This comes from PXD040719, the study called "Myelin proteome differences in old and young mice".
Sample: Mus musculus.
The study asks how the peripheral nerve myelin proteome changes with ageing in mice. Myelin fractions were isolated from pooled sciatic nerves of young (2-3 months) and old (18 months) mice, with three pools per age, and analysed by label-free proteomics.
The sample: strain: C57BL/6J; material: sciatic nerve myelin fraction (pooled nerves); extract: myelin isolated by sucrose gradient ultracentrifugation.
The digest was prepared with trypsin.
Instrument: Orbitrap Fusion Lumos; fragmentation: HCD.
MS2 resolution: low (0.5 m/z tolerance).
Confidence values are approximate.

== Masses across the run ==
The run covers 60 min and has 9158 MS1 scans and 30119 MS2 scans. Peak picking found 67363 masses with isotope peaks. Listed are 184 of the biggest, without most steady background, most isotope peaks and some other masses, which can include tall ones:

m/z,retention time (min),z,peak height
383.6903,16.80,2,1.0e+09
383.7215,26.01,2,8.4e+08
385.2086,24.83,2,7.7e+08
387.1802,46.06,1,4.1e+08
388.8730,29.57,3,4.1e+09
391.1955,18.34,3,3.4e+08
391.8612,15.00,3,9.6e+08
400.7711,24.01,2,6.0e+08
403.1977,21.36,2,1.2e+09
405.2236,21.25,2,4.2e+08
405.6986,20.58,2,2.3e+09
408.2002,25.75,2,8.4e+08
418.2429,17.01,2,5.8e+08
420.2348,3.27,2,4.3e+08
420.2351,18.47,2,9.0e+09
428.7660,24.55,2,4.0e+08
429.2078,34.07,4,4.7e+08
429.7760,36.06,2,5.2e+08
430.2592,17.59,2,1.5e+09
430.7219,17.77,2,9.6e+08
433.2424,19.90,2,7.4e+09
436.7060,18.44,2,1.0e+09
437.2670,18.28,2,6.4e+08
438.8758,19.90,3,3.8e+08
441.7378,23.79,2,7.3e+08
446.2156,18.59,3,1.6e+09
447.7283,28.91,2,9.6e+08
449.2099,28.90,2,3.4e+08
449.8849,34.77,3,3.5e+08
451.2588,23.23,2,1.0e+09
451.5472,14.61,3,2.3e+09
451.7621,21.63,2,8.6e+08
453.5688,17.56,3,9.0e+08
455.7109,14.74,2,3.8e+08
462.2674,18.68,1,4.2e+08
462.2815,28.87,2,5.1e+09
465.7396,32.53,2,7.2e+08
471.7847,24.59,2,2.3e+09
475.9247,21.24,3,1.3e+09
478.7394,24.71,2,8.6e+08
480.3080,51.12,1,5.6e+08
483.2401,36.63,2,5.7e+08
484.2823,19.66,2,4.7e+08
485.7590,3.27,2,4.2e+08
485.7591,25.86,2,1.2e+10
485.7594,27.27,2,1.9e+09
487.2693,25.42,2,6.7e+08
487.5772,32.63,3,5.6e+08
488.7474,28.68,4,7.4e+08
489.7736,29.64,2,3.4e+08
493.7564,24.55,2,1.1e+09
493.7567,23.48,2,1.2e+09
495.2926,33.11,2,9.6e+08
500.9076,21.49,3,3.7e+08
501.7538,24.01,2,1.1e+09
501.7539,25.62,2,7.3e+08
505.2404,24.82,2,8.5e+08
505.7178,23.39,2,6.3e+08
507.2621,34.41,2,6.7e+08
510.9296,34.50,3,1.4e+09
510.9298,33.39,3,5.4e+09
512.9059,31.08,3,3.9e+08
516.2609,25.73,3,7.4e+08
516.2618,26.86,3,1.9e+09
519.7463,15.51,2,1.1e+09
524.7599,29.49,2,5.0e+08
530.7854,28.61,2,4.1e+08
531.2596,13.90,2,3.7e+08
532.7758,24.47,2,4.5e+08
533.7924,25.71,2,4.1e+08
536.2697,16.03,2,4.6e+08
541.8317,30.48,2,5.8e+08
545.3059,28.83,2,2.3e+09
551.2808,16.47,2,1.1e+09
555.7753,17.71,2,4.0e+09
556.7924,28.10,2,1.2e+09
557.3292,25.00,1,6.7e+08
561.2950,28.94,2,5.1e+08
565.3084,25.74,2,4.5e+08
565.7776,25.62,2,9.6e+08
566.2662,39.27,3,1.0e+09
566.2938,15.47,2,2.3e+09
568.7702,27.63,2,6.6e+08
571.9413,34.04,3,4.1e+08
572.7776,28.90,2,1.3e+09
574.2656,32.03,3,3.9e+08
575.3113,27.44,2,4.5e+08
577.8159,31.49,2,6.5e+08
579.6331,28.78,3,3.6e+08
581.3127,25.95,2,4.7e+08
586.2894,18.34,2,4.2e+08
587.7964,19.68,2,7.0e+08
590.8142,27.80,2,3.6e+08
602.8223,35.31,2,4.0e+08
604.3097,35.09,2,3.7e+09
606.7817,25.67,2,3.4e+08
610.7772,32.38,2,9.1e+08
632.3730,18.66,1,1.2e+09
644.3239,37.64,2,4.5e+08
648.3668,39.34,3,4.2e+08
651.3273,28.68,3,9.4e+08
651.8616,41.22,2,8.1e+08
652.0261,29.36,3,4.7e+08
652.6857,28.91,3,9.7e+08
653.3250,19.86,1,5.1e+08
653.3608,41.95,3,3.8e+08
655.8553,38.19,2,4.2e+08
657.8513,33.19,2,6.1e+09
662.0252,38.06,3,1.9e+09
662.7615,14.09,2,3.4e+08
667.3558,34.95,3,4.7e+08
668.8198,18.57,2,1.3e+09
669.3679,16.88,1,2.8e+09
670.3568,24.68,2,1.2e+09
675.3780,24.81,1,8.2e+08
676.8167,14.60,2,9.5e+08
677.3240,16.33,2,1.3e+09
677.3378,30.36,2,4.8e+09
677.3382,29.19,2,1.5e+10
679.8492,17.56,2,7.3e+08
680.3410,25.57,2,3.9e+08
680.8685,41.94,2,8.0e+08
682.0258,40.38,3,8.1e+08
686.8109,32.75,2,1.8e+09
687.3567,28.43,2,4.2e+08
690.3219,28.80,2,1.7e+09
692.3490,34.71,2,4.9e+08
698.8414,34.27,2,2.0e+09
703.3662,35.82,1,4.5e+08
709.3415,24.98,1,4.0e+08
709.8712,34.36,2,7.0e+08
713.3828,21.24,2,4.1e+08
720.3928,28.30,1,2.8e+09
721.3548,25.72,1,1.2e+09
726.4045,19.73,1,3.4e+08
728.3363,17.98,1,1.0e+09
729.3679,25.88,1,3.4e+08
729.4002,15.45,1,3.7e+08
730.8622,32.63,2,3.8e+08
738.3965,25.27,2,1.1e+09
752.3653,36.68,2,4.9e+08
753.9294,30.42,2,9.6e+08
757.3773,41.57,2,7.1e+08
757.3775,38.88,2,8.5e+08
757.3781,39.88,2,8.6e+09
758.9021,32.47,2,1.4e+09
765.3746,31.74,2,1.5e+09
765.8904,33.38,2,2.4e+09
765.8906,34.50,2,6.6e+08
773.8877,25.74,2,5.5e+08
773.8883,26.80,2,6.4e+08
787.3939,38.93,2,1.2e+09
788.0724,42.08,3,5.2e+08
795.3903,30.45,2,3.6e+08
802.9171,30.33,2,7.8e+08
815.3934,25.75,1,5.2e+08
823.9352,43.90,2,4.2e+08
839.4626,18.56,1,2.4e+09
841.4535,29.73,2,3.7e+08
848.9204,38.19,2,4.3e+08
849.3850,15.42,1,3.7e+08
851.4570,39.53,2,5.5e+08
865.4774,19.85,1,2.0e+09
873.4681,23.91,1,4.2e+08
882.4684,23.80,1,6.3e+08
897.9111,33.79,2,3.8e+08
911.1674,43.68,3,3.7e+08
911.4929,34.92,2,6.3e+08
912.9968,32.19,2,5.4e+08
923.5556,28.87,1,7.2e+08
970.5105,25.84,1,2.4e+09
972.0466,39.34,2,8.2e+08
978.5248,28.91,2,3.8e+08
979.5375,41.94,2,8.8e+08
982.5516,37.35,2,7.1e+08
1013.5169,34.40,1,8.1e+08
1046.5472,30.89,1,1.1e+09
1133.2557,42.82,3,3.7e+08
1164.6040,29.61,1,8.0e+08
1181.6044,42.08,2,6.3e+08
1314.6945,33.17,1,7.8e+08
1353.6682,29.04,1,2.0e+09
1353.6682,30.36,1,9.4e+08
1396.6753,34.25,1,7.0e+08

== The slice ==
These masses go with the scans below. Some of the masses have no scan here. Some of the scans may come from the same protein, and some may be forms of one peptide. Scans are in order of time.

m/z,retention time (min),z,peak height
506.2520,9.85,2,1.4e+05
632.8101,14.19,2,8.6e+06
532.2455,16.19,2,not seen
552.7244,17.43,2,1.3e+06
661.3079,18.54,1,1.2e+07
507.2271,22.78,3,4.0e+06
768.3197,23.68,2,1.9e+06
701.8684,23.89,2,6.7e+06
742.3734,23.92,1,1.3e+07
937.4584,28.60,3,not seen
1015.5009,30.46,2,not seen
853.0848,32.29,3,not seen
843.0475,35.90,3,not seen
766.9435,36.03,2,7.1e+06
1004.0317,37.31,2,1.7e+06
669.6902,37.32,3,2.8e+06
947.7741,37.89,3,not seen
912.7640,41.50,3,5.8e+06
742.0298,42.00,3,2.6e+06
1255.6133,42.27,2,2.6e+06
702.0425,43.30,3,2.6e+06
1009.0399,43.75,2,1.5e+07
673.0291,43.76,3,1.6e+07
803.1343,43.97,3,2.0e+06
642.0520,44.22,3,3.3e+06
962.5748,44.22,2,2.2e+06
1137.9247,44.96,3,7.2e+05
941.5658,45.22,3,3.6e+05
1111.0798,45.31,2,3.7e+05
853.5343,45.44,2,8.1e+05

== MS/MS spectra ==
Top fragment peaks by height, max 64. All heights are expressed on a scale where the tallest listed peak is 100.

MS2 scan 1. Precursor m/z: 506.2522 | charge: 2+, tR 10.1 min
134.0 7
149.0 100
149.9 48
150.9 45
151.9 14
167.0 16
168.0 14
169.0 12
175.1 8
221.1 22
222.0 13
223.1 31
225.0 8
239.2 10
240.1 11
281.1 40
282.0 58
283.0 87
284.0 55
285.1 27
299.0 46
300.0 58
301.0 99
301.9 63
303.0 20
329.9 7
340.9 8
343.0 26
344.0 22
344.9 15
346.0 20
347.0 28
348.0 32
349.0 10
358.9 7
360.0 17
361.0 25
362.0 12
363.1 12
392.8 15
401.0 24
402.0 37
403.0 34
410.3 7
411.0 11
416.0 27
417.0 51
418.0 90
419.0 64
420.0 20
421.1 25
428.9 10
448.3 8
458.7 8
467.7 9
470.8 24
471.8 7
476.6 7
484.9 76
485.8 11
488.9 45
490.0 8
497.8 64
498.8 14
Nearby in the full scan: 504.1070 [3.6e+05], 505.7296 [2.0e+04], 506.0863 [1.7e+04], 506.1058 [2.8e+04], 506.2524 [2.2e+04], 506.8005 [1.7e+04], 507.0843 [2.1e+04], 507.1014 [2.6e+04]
Proposed peptides:
#1 (pyro)-QGNQGQLQR (prob. 95%)
From: Uncharacterized protein C8orf34 homolog (Q8BZJ8)
Peak labels: y1 at 175.1, b3 at 283.0

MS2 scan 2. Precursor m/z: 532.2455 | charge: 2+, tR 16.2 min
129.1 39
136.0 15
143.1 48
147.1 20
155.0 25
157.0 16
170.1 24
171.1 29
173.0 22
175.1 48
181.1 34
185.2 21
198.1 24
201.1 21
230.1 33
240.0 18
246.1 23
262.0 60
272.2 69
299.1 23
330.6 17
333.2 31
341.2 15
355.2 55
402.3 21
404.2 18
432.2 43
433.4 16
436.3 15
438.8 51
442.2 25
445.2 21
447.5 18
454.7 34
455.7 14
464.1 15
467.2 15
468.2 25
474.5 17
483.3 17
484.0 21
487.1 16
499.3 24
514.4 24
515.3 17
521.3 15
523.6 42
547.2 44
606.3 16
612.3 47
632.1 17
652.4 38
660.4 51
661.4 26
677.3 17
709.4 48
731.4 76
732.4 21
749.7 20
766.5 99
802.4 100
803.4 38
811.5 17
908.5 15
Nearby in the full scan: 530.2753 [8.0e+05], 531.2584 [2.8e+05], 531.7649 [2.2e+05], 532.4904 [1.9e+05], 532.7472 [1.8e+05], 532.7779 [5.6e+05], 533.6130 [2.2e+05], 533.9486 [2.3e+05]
Proposed peptides:
#1 NM(ox)AALDAADR (prob. 90%)
From: CDP-diacylglycerol--inositol 3-phosphatidyltransferase (Cdipt, Q8VDP6)
Peak labels: y1-H2O at 157.0, y1 at 175.1, b2 at 262.0, b3 at 333.2, b4 at 404.2, y4 at 432.2, y4 iso1 at 433.4, b5-H2O at 499.3, y5 at 547.2, y6 at 660.4, y6 iso1 at 661.4, y7 at 731.4, y7 iso1 at 732.4, y8 at 802.4, y8 iso1 at 803.4

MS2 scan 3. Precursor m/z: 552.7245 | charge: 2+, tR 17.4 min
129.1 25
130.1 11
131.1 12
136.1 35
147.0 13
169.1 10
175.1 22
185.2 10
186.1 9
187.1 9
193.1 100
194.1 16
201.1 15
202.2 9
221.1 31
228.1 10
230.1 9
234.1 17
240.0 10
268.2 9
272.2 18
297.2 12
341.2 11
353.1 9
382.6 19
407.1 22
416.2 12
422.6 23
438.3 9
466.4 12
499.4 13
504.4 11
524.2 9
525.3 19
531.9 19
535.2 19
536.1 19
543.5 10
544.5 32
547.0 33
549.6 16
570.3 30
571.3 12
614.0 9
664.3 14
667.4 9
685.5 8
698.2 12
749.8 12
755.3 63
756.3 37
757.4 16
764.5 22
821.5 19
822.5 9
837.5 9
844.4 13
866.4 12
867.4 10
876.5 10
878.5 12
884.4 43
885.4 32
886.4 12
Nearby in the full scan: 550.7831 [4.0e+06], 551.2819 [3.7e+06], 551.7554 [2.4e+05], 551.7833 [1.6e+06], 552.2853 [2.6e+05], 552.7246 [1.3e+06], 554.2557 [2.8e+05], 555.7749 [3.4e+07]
Proposed peptides:
#1 GYEGQYCER (prob. 99%)
From: Laminin subunit alpha-2 (Lama2, Q60675) (or a close relative)
Peak labels: immonium Y at 136.1, y1 at 175.1, a2 at 193.1, b2 at 221.1, y3 or b4 at 407.1, y8²⁺ at 524.2, b5 at 535.2, y4 at 570.3, y4 iso1 at 571.3, y5 or b6 at 698.2, y6 at 755.3, y6 iso1 at 756.3, y7-H2O at 866.4, y7 at 884.4

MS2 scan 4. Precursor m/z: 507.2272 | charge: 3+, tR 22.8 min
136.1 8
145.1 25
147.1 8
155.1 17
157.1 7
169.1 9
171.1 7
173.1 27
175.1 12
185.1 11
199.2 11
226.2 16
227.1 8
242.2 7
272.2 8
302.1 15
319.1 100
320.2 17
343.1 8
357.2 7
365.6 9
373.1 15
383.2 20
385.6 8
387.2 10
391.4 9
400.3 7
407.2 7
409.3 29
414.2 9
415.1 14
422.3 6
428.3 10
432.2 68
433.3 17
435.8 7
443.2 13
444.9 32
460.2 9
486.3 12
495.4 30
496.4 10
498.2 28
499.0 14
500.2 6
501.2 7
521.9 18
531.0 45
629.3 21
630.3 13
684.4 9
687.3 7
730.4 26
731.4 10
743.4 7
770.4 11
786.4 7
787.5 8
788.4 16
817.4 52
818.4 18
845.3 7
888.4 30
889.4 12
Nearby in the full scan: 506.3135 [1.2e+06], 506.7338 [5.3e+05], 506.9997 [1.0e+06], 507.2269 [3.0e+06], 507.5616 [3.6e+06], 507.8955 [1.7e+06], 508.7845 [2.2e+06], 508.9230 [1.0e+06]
Proposed peptides: none found

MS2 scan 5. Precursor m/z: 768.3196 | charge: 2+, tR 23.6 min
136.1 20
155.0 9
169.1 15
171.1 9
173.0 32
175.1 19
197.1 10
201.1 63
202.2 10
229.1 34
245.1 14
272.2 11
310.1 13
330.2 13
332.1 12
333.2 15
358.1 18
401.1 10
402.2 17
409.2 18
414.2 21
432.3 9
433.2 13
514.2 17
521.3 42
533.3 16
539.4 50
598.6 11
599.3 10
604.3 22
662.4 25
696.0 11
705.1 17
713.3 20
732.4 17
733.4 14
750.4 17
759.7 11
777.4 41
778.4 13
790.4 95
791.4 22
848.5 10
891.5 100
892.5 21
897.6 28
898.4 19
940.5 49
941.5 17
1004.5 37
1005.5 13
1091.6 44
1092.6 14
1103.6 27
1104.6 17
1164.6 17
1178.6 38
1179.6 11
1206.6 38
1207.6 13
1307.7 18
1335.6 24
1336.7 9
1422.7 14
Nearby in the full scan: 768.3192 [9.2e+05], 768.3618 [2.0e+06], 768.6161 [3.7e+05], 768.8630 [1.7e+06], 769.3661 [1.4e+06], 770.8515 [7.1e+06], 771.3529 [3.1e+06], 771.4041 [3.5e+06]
Proposed peptides:
#1 AEECYYDETVASR (prob. 99%)
From: Laminin subunit alpha-2 (Lama2, Q60675)
Peak labels: immonium Y at 136.1, a2 at 173.0, y1 at 175.1, b2 at 201.1, y2-NH3 at 245.1, b3 at 330.2, y3 at 333.2, y4-H2O at 414.2, y4 at 432.3, b4 at 433.2, y5 at 533.3, y6 at 662.4, y7 at 777.4, y7 iso1 at 778.4, y8 at 940.5, y8 iso1 at 941.5, y9 at 1103.6, y9 iso1 at 1104.6, y10 at 1206.6, y10 iso1 at 1207.6, y11 at 1335.6, y11 iso1 at 1336.7

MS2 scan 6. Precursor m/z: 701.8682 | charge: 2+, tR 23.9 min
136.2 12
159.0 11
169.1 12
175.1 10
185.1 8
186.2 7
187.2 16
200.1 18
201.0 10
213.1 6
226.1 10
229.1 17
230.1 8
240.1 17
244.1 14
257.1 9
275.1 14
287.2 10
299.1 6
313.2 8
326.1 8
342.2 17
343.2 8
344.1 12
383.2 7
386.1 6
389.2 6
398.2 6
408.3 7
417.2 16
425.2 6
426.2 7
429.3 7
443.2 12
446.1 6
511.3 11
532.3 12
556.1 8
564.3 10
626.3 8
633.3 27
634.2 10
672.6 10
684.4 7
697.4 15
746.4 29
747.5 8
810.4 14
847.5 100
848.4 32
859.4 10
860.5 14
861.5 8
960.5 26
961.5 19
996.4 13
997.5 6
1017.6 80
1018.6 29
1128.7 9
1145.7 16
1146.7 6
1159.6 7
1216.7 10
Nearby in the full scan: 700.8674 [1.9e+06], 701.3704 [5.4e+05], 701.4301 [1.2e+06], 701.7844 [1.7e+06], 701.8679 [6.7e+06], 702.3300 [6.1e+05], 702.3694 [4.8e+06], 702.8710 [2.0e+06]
Proposed peptides:
#1 VSAQGITLTDNQR (prob. 99%)
From: Tensin-1 (Tns1, E9Q0S6) (or a close relative)
Peak labels: b2-H2O at 169.1, y1 at 175.1, b2 at 187.2, b3-H2O at 240.1, b4 at 386.1, y3 at 417.2, b5-H2O at 425.2, b5-NH3 at 426.2, b5 at 443.2, y4 at 532.3, y5 at 633.3, y5 iso1 at 634.2, y6 at 746.4, y6 iso1 at 747.5, y7 at 847.5, y7 iso1 at 848.4, y8 at 960.5, y8 iso1 at 961.5, y9 at 1017.6, y9 iso1 at 1018.6, y10 at 1145.7, y10 iso1 at 1146.7, y11 at 1216.7

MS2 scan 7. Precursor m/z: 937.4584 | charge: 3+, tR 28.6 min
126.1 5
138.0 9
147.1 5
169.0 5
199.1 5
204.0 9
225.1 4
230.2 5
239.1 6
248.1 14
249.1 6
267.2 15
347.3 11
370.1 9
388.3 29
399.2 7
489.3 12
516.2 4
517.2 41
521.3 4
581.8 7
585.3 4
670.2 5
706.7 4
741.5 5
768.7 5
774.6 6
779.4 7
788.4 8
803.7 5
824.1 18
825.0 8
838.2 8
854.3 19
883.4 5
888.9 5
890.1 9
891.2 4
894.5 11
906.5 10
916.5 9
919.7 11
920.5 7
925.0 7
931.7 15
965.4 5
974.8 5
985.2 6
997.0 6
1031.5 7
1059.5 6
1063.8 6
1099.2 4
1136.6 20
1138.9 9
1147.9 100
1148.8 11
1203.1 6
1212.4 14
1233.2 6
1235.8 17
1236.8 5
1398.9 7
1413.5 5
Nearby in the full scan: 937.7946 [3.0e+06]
Proposed peptides:
#1 YSHEPAFTVATAHYVTESSASQVVTK (prob. 99%)
From: Erythrocyte membrane protein band 4.1 like 3 (Epb41l3, A0A5F8MPE1)
Peak labels: y1 at 147.1, y2-H2O at 230.2, y2 at 248.1, y3 at 347.3, b3-H2O at 370.1, b3 at 388.3, a4 at 489.3, b4 at 517.2, y14²⁺ at 768.7, b14-H2O²⁺ at 779.4, b14²⁺ at 788.4, b15²⁺ at 838.2, y16²⁺ or y24³⁺ at 854.3, y17²⁺ at 890.1, y9 at 906.5, parent-H2O³⁺ at 931.7, y20²⁺ at 1063.8, y21²⁺ at 1099.2, y11 at 1136.6, y22-H2O²⁺ at 1138.9, y22²⁺ at 1147.9, y23-H2O²⁺ at 1203.1, y23²⁺ at 1212.4, y12 at 1235.8, y12 iso1 at 1236.8, y13 at 1398.9

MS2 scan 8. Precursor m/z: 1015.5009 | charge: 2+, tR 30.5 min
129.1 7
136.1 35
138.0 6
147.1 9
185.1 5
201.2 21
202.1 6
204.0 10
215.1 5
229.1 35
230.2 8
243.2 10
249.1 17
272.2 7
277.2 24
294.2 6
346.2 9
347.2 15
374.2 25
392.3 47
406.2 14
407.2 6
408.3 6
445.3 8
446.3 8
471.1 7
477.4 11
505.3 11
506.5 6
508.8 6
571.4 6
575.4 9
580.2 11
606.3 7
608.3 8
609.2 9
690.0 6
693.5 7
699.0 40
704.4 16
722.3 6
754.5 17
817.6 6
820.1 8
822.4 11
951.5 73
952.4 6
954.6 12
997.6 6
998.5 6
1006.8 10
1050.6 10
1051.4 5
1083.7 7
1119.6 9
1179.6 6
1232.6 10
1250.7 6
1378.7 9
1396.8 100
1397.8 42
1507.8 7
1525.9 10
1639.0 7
Proposed peptides:
#1 EVYLEPSEEHIEEVSLK (prob. 99%)
From: Laminin subunit alpha-2 (Lama2, Q60675)
Peak labels: y1-H2O at 129.1, immonium Y at 136.1, y1 at 147.1, a2 at 201.2, b2 at 229.1, y2-NH3 at 243.2, y3 at 347.2, b3-H2O at 374.2, b3 at 392.3, y4 at 446.3, a4 at 477.4, b4 at 505.3, y5 at 575.4, a5 at 606.3, y12-H2O²⁺ at 690.0, y12²⁺ at 699.0, y6 at 704.4, y13-H2O²⁺ at 754.5, y7 at 817.6, y14²⁺ at 820.1, y16²⁺ at 951.5, y8 at 954.6, parent-H2O²⁺ at 1006.8, y9 at 1083.7, y12-H2O at 1378.7, y12 at 1396.8, y12 iso1 at 1397.8, y13-H2O at 1507.8, y13 at 1525.9, y14 at 1639.0

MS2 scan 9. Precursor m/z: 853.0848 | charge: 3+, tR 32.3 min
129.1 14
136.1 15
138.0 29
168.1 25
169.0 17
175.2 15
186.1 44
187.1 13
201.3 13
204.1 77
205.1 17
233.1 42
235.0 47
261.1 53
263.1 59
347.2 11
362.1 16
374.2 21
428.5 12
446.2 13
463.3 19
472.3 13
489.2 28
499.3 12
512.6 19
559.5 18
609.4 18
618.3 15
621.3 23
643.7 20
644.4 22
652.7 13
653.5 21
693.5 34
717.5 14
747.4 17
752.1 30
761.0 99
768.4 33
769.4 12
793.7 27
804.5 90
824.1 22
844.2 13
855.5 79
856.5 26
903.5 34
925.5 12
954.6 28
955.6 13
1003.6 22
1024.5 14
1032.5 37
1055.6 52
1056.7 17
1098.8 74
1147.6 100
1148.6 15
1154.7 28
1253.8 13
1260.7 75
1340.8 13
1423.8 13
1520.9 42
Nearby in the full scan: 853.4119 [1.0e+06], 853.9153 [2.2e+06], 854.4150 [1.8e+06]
Proposed peptides:
#1 DFVPGDHHVNVSVVTVSFSSSQGR (prob. 99%)
From: Isoform 10 of Myelin basic protein (Mbp, P04370-10)
Peak labels: y1 at 175.2, a2 at 235.0, b2 at 263.1, b3 at 362.1, y8²⁺ at 428.5, b11²⁺ at 609.4, y12-H2O²⁺ at 618.3, y6 at 621.3, b13-H2O²⁺ at 693.5, b14²⁺ at 752.1, y7 or b7 at 768.4, b15-H2O²⁺ at 793.7, y8 at 855.5, y8 iso1 at 856.5, y9 at 954.6, y9 iso1 at 955.6, b19-H2O²⁺ at 1003.6, y10 at 1055.6, y10 iso1 at 1056.7, y21²⁺ at 1098.8, y11 at 1154.7, y12 at 1253.8, y13 at 1340.8

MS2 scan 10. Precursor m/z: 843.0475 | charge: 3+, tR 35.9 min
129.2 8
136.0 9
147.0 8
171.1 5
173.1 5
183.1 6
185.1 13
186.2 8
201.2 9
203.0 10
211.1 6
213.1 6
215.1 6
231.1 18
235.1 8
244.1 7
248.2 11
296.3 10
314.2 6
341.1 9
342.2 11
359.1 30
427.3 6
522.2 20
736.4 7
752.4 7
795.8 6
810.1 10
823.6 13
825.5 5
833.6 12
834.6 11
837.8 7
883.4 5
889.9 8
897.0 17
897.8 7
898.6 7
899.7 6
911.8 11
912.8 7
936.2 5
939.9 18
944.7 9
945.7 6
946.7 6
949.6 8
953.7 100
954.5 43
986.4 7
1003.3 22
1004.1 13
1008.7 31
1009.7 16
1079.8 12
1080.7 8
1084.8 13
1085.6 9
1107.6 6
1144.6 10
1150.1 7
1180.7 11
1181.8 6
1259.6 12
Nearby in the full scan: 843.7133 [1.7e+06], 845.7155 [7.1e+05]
Proposed peptides: none found

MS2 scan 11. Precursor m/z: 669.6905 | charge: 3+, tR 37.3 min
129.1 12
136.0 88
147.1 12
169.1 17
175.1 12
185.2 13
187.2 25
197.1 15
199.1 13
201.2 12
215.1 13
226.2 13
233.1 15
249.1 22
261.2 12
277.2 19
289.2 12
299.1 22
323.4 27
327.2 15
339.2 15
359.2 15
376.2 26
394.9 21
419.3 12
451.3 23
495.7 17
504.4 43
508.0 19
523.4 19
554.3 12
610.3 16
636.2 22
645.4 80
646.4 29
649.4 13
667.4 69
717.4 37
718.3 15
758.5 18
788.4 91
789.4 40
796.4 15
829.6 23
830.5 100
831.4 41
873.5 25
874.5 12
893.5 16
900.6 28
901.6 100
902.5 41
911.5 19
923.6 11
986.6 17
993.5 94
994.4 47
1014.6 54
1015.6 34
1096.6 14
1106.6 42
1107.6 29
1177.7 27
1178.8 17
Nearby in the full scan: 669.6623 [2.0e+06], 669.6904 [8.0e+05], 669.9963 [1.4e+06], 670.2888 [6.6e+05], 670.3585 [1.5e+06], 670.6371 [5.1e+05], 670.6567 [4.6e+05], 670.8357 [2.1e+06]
Proposed peptides:
#1 PSPQLSAETPVAALPEFPR (prob. 99%)
From: Tensin-1 (Tns1, E9Q0S6)
Peak labels: y1 at 175.1, b2 at 185.2, y5²⁺ at 323.4, y3 at 419.3, b5 at 523.4, b11²⁺ at 554.3, b6 at 610.3, y5 at 645.4, y5 iso1 at 646.4, y6 at 758.5, y7 at 829.6, b9-H2O at 893.5, y8 at 900.6, b9 at 911.5, y10 at 1096.6

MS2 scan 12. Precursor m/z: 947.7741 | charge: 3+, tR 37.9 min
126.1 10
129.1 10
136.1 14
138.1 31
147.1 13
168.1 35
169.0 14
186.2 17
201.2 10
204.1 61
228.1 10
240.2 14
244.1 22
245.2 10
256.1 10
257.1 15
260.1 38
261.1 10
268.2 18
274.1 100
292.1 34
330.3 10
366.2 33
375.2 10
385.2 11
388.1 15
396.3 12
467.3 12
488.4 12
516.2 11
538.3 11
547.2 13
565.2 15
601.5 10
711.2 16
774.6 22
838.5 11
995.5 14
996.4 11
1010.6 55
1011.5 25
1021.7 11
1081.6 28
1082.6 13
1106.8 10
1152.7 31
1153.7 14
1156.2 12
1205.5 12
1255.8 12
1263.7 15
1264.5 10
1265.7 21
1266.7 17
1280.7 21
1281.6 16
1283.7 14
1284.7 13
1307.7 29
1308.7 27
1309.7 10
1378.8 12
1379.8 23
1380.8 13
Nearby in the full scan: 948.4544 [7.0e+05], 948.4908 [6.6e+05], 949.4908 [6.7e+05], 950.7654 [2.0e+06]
Proposed peptides: unidentified

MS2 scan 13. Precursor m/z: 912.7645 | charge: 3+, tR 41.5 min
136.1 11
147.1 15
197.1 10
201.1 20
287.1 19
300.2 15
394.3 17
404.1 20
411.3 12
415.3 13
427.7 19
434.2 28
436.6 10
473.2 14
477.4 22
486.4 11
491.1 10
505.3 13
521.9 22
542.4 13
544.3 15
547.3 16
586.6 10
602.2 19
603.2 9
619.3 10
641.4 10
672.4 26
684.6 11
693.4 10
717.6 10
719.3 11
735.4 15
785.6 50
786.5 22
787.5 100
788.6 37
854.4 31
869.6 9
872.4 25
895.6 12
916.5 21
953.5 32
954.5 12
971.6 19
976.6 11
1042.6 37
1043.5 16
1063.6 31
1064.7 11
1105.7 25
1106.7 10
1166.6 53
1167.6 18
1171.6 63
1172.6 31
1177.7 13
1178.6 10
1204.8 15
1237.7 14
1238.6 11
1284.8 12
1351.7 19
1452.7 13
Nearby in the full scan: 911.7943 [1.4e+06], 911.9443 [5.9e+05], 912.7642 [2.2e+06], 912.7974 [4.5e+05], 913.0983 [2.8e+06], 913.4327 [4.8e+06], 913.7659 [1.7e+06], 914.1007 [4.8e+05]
Proposed peptides:
#1 (carb)-AYHEQLSVAEITNACFEPANQMVK (prob. 75%)
#2 something else (prob. 25%)
From: Tubulin alpha-1A chain (Tuba1a, P68369) (or a close relative), if the peptide is right
Peak labels: immonium Y at 136.1, y1 at 147.1, y7²⁺ at 394.3, b3 at 415.3, b8²⁺ at 486.4, y4 at 505.3, b9²⁺ at 521.9, b4 at 544.3, b10²⁺ at 586.6, y5 at 619.3, b5 or y6-H2O at 672.4, b12-H2O²⁺ at 684.6, b12²⁺ at 693.4, b6 or b14²⁺ at 785.6, y7 at 787.5, y7 iso1 at 788.6, b7-H2O at 854.4, b7 at 872.4, y8 at 916.5, b8-H2O at 953.5, b8 at 971.6, y18²⁺ at 976.6, b9 at 1042.6, b9 iso1 at 1043.5, y9 at 1063.6, y9 iso1 at 1064.7, y10 at 1166.6, y10 iso1 at 1167.6, b10 at 1171.6, b10 iso1 at 1172.6, y11 at 1237.7, y11 iso1 at 1238.6, b11 at 1284.8, y12 at 1351.7, y13 at 1452.7

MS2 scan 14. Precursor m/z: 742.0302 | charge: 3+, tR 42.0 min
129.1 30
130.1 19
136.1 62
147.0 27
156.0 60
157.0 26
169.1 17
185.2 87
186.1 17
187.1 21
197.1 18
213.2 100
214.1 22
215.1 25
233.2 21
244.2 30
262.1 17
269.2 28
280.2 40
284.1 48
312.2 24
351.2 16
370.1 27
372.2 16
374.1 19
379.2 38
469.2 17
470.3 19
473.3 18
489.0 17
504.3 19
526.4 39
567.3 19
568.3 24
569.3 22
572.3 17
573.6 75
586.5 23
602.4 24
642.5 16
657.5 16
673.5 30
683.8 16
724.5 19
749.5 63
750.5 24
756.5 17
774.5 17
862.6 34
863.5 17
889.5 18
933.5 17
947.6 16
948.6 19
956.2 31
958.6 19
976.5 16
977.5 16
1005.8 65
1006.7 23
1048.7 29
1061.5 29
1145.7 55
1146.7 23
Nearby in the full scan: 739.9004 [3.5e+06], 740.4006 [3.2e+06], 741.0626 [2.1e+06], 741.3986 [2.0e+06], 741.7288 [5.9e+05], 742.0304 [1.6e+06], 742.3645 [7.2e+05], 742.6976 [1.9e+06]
Proposed peptides:
#1 AAHVFFTDSCPDALFNELVK (prob. 99%)
From: Syntaxin-binding protein 1 (Stxbp1, O08599)
Peak labels: b3 at 280.2, b4 at 379.2, y4-H2O at 470.3, b9²⁺ at 489.0, b5 at 526.4, y10²⁺ at 573.6, y5 at 602.4, b6 at 673.5, y6 at 749.5, y6 iso1 at 750.5, b7-H2O at 756.5, b7 at 774.5, y7 at 862.6, y7 iso1 at 863.5, b8 at 889.5, y8 or b17²⁺ at 933.5, b9-H2O at 958.6, b9 at 976.5, y9 at 1048.7, b10-H2O at 1061.5, y10 at 1145.7, y10 iso1 at 1146.7

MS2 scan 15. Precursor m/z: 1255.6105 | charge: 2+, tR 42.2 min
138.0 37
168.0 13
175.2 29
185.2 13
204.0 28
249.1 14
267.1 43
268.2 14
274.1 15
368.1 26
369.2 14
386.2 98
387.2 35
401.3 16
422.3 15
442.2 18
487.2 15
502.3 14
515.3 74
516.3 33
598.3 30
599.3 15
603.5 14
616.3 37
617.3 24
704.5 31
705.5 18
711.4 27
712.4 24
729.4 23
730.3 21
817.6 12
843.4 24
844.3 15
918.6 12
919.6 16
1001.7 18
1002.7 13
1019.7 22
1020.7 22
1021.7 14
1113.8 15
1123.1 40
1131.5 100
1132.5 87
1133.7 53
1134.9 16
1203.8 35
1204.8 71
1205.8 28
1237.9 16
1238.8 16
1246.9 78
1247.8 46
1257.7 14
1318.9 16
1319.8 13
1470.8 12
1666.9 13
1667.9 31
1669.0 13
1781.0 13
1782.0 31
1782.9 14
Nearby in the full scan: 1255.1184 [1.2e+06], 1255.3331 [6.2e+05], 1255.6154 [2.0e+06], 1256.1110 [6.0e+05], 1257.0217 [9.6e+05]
Proposed peptides:
#1 TFHETLNCCGSNALTTLTTTILR (prob. 90%)
From: CD81 antigen (Cd81, P35762)
Peak labels: y1 at 175.2, b2 at 249.1, b3-H2O at 368.1, b3 at 386.2, b3 iso1 at 387.2, y3 at 401.3, a4 at 487.2, y4 at 502.3, b4 at 515.3, b4 iso1 at 516.3, b5-H2O at 598.3, b5-H2O iso1 at 599.3, y5 at 603.5, b5 at 616.3, y6 at 704.5, y6 iso1 at 705.5, b6-H2O at 711.4, b6 at 729.4, y7 at 817.6, b7 at 843.4, b7 iso1 at 844.3, y8 at 918.6, y9-H2O at 1001.7, y9-H2O iso1 at 1002.7, y9 at 1019.7, y21²⁺ at 1131.5, y11 at 1203.8, parent-H2O²⁺ at 1246.9, y16 at 1667.9, y16 iso1 at 1669.0, y17 at 1782.0, y17 iso1 at 1782.9

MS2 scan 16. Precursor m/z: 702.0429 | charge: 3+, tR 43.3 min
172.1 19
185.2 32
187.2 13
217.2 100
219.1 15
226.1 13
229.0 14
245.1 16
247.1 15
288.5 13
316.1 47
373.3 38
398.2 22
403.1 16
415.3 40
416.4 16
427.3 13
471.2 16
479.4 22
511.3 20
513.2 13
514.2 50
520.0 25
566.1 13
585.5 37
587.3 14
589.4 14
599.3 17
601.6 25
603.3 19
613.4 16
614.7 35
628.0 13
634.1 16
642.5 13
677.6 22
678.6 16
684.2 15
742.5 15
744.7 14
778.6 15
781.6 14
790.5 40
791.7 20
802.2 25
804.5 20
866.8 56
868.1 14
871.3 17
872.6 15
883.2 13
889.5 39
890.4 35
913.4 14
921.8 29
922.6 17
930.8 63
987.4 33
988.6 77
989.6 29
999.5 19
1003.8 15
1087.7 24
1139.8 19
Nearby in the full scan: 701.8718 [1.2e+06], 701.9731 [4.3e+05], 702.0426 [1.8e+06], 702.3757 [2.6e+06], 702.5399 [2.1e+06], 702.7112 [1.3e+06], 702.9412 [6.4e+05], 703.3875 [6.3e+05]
Proposed peptides:
#1 MLQEDELRDAVLLVFANK (prob. 95%)
From: ADP-ribosylation factor 5 (Arf5, P84084)
Peak labels: a2 at 217.2, b2 at 245.1, b3 at 373.3, y4 at 479.4, b9²⁺ at 566.1, b5-H2O at 599.3, b10²⁺ at 601.6, y13²⁺ at 744.7, y14²⁺ at 802.2, y7 at 804.5, y15²⁺ at 866.8, y16²⁺ at 930.8, y17²⁺ at 987.4

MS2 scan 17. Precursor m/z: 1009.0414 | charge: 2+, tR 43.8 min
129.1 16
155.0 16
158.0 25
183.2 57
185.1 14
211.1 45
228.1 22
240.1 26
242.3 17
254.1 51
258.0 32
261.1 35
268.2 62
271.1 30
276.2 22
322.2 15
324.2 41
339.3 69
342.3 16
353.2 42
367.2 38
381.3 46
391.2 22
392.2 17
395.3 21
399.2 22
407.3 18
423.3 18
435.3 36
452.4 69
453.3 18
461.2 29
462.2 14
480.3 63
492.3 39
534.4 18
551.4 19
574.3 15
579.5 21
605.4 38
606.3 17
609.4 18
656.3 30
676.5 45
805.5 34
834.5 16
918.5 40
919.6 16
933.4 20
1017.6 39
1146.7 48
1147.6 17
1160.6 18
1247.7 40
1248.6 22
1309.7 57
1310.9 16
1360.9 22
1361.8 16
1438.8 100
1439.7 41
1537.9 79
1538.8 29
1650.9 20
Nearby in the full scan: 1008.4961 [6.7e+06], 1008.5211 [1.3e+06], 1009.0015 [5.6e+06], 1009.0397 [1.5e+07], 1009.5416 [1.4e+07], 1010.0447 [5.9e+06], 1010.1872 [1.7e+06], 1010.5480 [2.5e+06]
Proposed peptides:
#1 VGPLLVEYEVLEALTDEK (prob. 99%)
From: Erythrocyte membrane protein band 4.1 like 3 (Epb41l3, A0A5F8MPE1)
Peak labels: a2 or y1-H2O at 129.1, b3 at 254.1, y2 at 276.2, a4 at 339.3, b4 at 367.2, y3 at 391.2, a5 at 452.4, b5 at 480.3, y4 at 492.3, a6 at 551.4, b6 at 579.5, y5 at 605.4, y5 iso1 at 606.3, y6 at 676.5, y7 at 805.5, y8 at 918.5, y8 iso1 at 919.6, y9 at 1017.6, y10 at 1146.7, y10 iso1 at 1147.6, y11 at 1309.7, y11 iso1 at 1310.9, y12 at 1438.8, y12 iso1 at 1439.7, y13 at 1537.9, y13 iso1 at 1538.8, y14 at 1650.9

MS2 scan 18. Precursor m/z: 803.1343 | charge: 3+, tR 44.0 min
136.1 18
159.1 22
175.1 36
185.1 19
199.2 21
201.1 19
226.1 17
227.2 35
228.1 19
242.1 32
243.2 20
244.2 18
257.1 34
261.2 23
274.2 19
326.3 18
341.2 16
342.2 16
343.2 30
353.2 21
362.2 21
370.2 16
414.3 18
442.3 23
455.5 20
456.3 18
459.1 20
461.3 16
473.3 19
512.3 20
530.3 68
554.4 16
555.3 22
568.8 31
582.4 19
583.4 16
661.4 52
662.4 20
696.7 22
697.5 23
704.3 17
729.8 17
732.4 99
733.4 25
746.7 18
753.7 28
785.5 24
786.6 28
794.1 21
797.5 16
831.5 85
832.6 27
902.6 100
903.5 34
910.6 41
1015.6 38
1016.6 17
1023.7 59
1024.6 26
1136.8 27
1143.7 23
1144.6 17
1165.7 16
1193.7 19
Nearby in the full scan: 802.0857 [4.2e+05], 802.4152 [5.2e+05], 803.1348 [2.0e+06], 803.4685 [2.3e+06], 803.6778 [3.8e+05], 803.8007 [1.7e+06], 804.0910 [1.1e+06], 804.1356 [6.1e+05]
Proposed peptides:
#1 ILVQQTLNILQQLAVAMGANIR (prob. 99%)
From: Cytoskeleton-associated protein 5 (Ckap5, A2AGT5)
Peak labels: y1 at 175.1, a2 at 199.2, b2 at 227.2, b3 at 326.3, y4 at 473.3, y5-H2O or b9²⁺ at 512.3, y5 at 530.3, b5 at 582.4, y6 at 661.4, y6 iso1 at 662.4, y7 at 732.4, y7 iso1 at 733.4, b13²⁺ at 753.7, y8 at 831.5, y8 iso1 at 832.6, y9 at 902.6, y9 iso1 at 903.5, b8 at 910.6, y10 at 1015.6, y10 iso1 at 1016.6, b9 at 1023.7, b9 iso1 at 1024.6, b10 at 1136.8, y11 at 1143.7, y11 iso1 at 1144.6

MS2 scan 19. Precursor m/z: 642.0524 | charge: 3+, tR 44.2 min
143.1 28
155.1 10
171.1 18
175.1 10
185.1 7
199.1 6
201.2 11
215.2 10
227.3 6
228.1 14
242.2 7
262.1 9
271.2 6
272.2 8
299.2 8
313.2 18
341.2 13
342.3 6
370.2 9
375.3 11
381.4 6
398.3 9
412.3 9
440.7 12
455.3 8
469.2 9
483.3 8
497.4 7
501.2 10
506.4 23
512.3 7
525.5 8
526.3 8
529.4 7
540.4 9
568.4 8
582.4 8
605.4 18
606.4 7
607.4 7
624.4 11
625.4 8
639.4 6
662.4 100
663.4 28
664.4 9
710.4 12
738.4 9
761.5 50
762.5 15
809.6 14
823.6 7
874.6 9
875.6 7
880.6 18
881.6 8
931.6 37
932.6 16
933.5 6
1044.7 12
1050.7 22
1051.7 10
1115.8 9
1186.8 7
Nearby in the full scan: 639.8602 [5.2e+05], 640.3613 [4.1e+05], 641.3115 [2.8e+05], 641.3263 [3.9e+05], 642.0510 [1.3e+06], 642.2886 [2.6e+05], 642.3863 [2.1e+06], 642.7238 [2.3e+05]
Proposed peptides:
#1 AVGIAGVGLAALGLVGVMLSR (prob. 99%)
From: Phospholipase A and acyltransferase 3 (Plaat3, Q8R3U1)
Peak labels: a2 at 143.1, b2 at 171.1, y1 at 175.1, b3 at 228.1, y2 at 262.1, b4 at 341.2, y3 at 375.3, y7²⁺ at 381.4, b5 at 412.3, b11²⁺ at 440.7, b6 at 469.2, b12²⁺ at 497.4, y4 at 506.4, a7 at 540.4, b7 at 568.4, b14²⁺ at 582.4, y5 at 605.4, y5 iso1 at 606.4, y6 at 662.4, y6 iso1 at 663.4, b9 at 738.4, y7 at 761.5, y7 iso1 at 762.5, b10 at 809.6, y8 at 874.6, b11 at 880.6, b11 iso1 at 881.6, y9 at 931.6, y9 iso1 at 932.6, y10 at 1044.7, b13 at 1050.7, b13 iso1 at 1051.7, y11 at 1115.8, y12 at 1186.8

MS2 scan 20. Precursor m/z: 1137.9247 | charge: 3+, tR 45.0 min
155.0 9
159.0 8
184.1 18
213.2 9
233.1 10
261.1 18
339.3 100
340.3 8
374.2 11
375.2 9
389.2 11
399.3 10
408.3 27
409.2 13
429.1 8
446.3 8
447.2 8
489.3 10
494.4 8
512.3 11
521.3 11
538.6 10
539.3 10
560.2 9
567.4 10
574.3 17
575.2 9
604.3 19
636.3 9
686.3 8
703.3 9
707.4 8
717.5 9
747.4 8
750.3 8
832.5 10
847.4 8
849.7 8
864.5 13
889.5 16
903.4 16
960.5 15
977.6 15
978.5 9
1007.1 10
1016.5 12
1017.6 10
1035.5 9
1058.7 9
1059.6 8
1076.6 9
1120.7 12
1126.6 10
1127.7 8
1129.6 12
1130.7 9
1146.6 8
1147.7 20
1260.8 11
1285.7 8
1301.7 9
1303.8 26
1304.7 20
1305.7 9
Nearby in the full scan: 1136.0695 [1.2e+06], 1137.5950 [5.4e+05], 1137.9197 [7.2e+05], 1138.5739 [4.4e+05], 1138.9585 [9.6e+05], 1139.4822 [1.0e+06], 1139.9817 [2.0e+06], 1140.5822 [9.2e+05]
Proposed peptides:
#1 NIM(ox)NFIDIVAIIPYFITLGTEIAEQEGNQK as its M+1 isotope (prob. 99%)
From: Potassium voltage-gated channel subfamily A member 1 (Kcna1, P16388)
Peak labels: y3 at 389.2, y4 at 446.3, b4 at 489.3, b5 at 636.3, y6-NH3 at 686.3, y6 at 703.3, y7 at 832.5, b7-NH3 at 847.4, b7 at 864.5, y16²⁺ at 889.5, y8 at 903.4, b8-NH3 at 960.5, b8 at 977.6, b8 iso1 at 978.5, y9 at 1016.5, y9 iso1 at 1017.6, b9 at 1076.6, b10-H2O at 1129.6, b10 at 1147.7, b11 at 1260.8, y12-H2O at 1285.7, y12 at 1303.8, y12 iso1 at 1304.7

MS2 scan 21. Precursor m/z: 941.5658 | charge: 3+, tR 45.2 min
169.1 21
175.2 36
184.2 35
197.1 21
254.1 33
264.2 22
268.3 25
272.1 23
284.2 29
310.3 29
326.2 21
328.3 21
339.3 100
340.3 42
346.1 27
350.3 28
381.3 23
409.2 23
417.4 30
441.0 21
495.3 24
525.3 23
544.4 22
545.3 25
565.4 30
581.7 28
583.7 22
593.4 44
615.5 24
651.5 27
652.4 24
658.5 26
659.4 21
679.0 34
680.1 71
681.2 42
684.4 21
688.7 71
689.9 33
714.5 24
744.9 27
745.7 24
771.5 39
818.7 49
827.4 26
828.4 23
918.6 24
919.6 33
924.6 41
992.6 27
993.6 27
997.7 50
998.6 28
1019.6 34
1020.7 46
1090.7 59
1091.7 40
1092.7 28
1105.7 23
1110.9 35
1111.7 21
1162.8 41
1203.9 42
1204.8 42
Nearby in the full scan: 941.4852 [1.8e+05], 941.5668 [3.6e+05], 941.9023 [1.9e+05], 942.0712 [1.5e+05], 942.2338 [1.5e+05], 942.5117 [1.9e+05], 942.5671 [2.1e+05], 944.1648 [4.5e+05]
Proposed peptides:
#1 APVLLVSPTLLGITMLLATFLIQLER (prob. 99%)
From: Multidrug resistance-associated protein 1 (Abcc1, O35379)
Peak labels: b2 at 169.1, y1 at 175.2, b3 at 268.3, b4 at 381.3, y3 at 417.4, y4 at 545.3, b6 at 593.4, y5 at 658.5, b14²⁺ at 688.7, y6 at 771.5, y7 at 918.6, y8 at 1019.6, y9 at 1090.7, y9 iso1 at 1091.7, y10 or b23²⁺ at 1203.9

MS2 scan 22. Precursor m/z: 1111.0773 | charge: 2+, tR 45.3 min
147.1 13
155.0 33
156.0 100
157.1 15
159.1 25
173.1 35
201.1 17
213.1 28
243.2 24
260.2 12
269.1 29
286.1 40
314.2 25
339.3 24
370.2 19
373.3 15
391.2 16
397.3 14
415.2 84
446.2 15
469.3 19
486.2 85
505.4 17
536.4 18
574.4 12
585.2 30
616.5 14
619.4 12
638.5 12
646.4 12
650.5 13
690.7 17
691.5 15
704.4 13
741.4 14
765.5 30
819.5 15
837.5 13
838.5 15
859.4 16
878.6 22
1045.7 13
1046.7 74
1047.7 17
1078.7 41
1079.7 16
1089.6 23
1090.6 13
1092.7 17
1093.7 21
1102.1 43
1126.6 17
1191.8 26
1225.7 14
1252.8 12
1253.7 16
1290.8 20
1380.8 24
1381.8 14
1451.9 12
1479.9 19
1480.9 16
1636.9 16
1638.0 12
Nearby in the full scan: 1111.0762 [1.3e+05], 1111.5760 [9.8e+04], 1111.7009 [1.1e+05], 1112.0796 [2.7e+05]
Proposed peptides:
#1 (carb)-ELEAVCQDVLSLLDNYLIK (prob. 90%)
From: 14-3-3 protein gamma (Ywhag, P61982)
Peak labels: y1 at 147.1, b1 at 173.1, y2-NH3 at 243.2, y2 at 260.2, b2 at 286.1, y3 at 373.3, b3-H2O at 397.3, b3 at 415.2, b4 at 486.2, y4 at 536.4, b5 at 585.2, y5 at 650.5, y6 at 765.5, y7 at 878.6, y9 at 1078.7, y9 iso1 at 1079.7, parent-H2O²⁺ at 1102.1, b10-NH3 at 1126.6, y10 at 1191.8, y11 at 1290.8, y14 at 1636.9, y14 iso1 at 1638.0

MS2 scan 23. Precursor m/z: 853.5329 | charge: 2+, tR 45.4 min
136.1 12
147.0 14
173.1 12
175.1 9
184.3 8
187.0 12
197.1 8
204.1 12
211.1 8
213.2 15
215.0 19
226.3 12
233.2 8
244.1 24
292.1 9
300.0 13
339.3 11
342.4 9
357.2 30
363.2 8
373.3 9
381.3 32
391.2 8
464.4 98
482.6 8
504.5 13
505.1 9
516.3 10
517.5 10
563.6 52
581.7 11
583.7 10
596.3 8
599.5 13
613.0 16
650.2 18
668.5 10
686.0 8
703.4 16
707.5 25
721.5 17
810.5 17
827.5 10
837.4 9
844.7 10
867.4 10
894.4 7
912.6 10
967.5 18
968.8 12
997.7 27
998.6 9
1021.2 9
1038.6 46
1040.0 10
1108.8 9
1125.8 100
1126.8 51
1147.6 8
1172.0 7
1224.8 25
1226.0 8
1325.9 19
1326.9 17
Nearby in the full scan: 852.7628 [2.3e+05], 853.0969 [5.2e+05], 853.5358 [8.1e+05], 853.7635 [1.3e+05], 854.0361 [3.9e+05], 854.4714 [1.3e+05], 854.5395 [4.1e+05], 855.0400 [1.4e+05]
Proposed peptides:
#1 (myr)-GLTVSALFSRIFGK (prob. 85%)
#2 something else (prob. 15%)
From: ADP-ribosylation factor 5 (Arf5, P84084)
Peak labels: y1 at 147.0, y2 at 204.1, b2 at 381.3, y4 at 464.4, b3 at 482.6, y10²⁺ or b4-H2O at 563.6, b4 at 581.7, y11²⁺ or b10-H2O²⁺ at 613.0, b5 at 668.5, y6 at 707.5, b6-H2O at 721.5, parent-H2O²⁺ at 844.7, y8 at 967.5, y9 at 1038.6, y10-NH3 at 1108.8, y10 at 1125.8, y10 iso1 at 1126.8, y11 at 1224.8, y11 iso1 at 1226.0, y12 at 1325.9, y12 iso1 at 1326.9

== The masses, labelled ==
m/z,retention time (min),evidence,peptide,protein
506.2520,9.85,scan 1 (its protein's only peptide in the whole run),(pyro)-QGNQGQLQR,Uncharacterized protein C8orf34 homolog (Q8BZJ8) (rests on one peptide)
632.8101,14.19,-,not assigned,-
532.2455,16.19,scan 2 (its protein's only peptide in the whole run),NM(ox)AALDAADR,Cdipt (rests on one peptide)
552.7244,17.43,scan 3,GYEGQYCER,Lama2 (or a close relative)
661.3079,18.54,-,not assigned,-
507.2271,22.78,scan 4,not assigned,-
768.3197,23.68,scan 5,AEECYYDETVASR,Lama2
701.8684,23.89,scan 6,VSAQGITLTDNQR,Tns1 (or a close relative)
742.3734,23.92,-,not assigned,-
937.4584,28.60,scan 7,YSHEPAFTVATAHYVTESSASQVVTK,Epb41l3
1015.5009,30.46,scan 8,EVYLEPSEEHIEEVSLK,Lama2
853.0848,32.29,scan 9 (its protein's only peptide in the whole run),DFVPGDHHVNVSVVTVSFSSSQGR,Mbp (rests on one peptide)
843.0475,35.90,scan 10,not assigned,-
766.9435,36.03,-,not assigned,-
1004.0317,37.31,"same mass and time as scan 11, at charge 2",PSPQLSAETPVAALPEFPR,Tns1
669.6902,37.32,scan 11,PSPQLSAETPVAALPEFPR,Tns1
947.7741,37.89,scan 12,not assigned,-
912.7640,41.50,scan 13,(carb)-AYHEQLSVAEITNACFEPANQMVK (uncertain),"Tuba1a (or a close relative), if the peptide is right"
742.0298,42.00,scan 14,AAHVFFTDSCPDALFNELVK,Stxbp1
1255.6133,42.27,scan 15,TFHETLNCCGSNALTTLTTTILR,Cd81
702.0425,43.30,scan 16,MLQEDELRDAVLLVFANK,Arf5
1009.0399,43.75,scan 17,VGPLLVEYEVLEALTDEK,Epb41l3
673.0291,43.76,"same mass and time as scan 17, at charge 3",VGPLLVEYEVLEALTDEK,Epb41l3
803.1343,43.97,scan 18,ILVQQTLNILQQLAVAMGANIR,Ckap5
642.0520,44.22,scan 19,AVGIAGVGLAALGLVGVMLSR,Plaat3
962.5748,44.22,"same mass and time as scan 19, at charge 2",AVGIAGVGLAALGLVGVMLSR,Plaat3
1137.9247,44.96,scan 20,NIM(ox)NFIDIVAIIPYFITLGTEIAEQEGNQK as its M+1 isotope,Kcna1
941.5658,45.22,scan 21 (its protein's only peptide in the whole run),APVLLVSPTLLGITMLLATFLIQLER,Abcc1 (rests on one peptide)
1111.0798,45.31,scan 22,(carb)-ELEAVCQDVLSLLDNYLIK,Ywhag
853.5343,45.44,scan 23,(myr)-GLTVSALFSRIFGK,Arf5

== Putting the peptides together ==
- Scans 3, 5 and 8: 3 peptides of Laminin subunit alpha-2 (Lama2, Q60675). These scans cover residues 346-358, 636-652 and 1496-1504 of its 3118 residues. 1 of the peptides could also come from a close relative.
- Scans 6 and 11: 2 peptides of Tensin-1 (Tns1, E9Q0S6). These scans cover residues 846-864 and 1794-1806 of its 1888 residues. 1 of the peptides could also come from a close relative.
- Scans 7 and 17: 2 peptides of Erythrocyte membrane protein band 4.1 like 3 (Epb41l3, A0A5F8MPE1). These scans cover residues 624-641 and 722-747 of its 1052 residues.
- Scans 16 and 23: 2 peptides of ADP-ribosylation factor 5 (Arf5, P84084). These scans cover residues 2-15 and 110-127 of its 180 residues.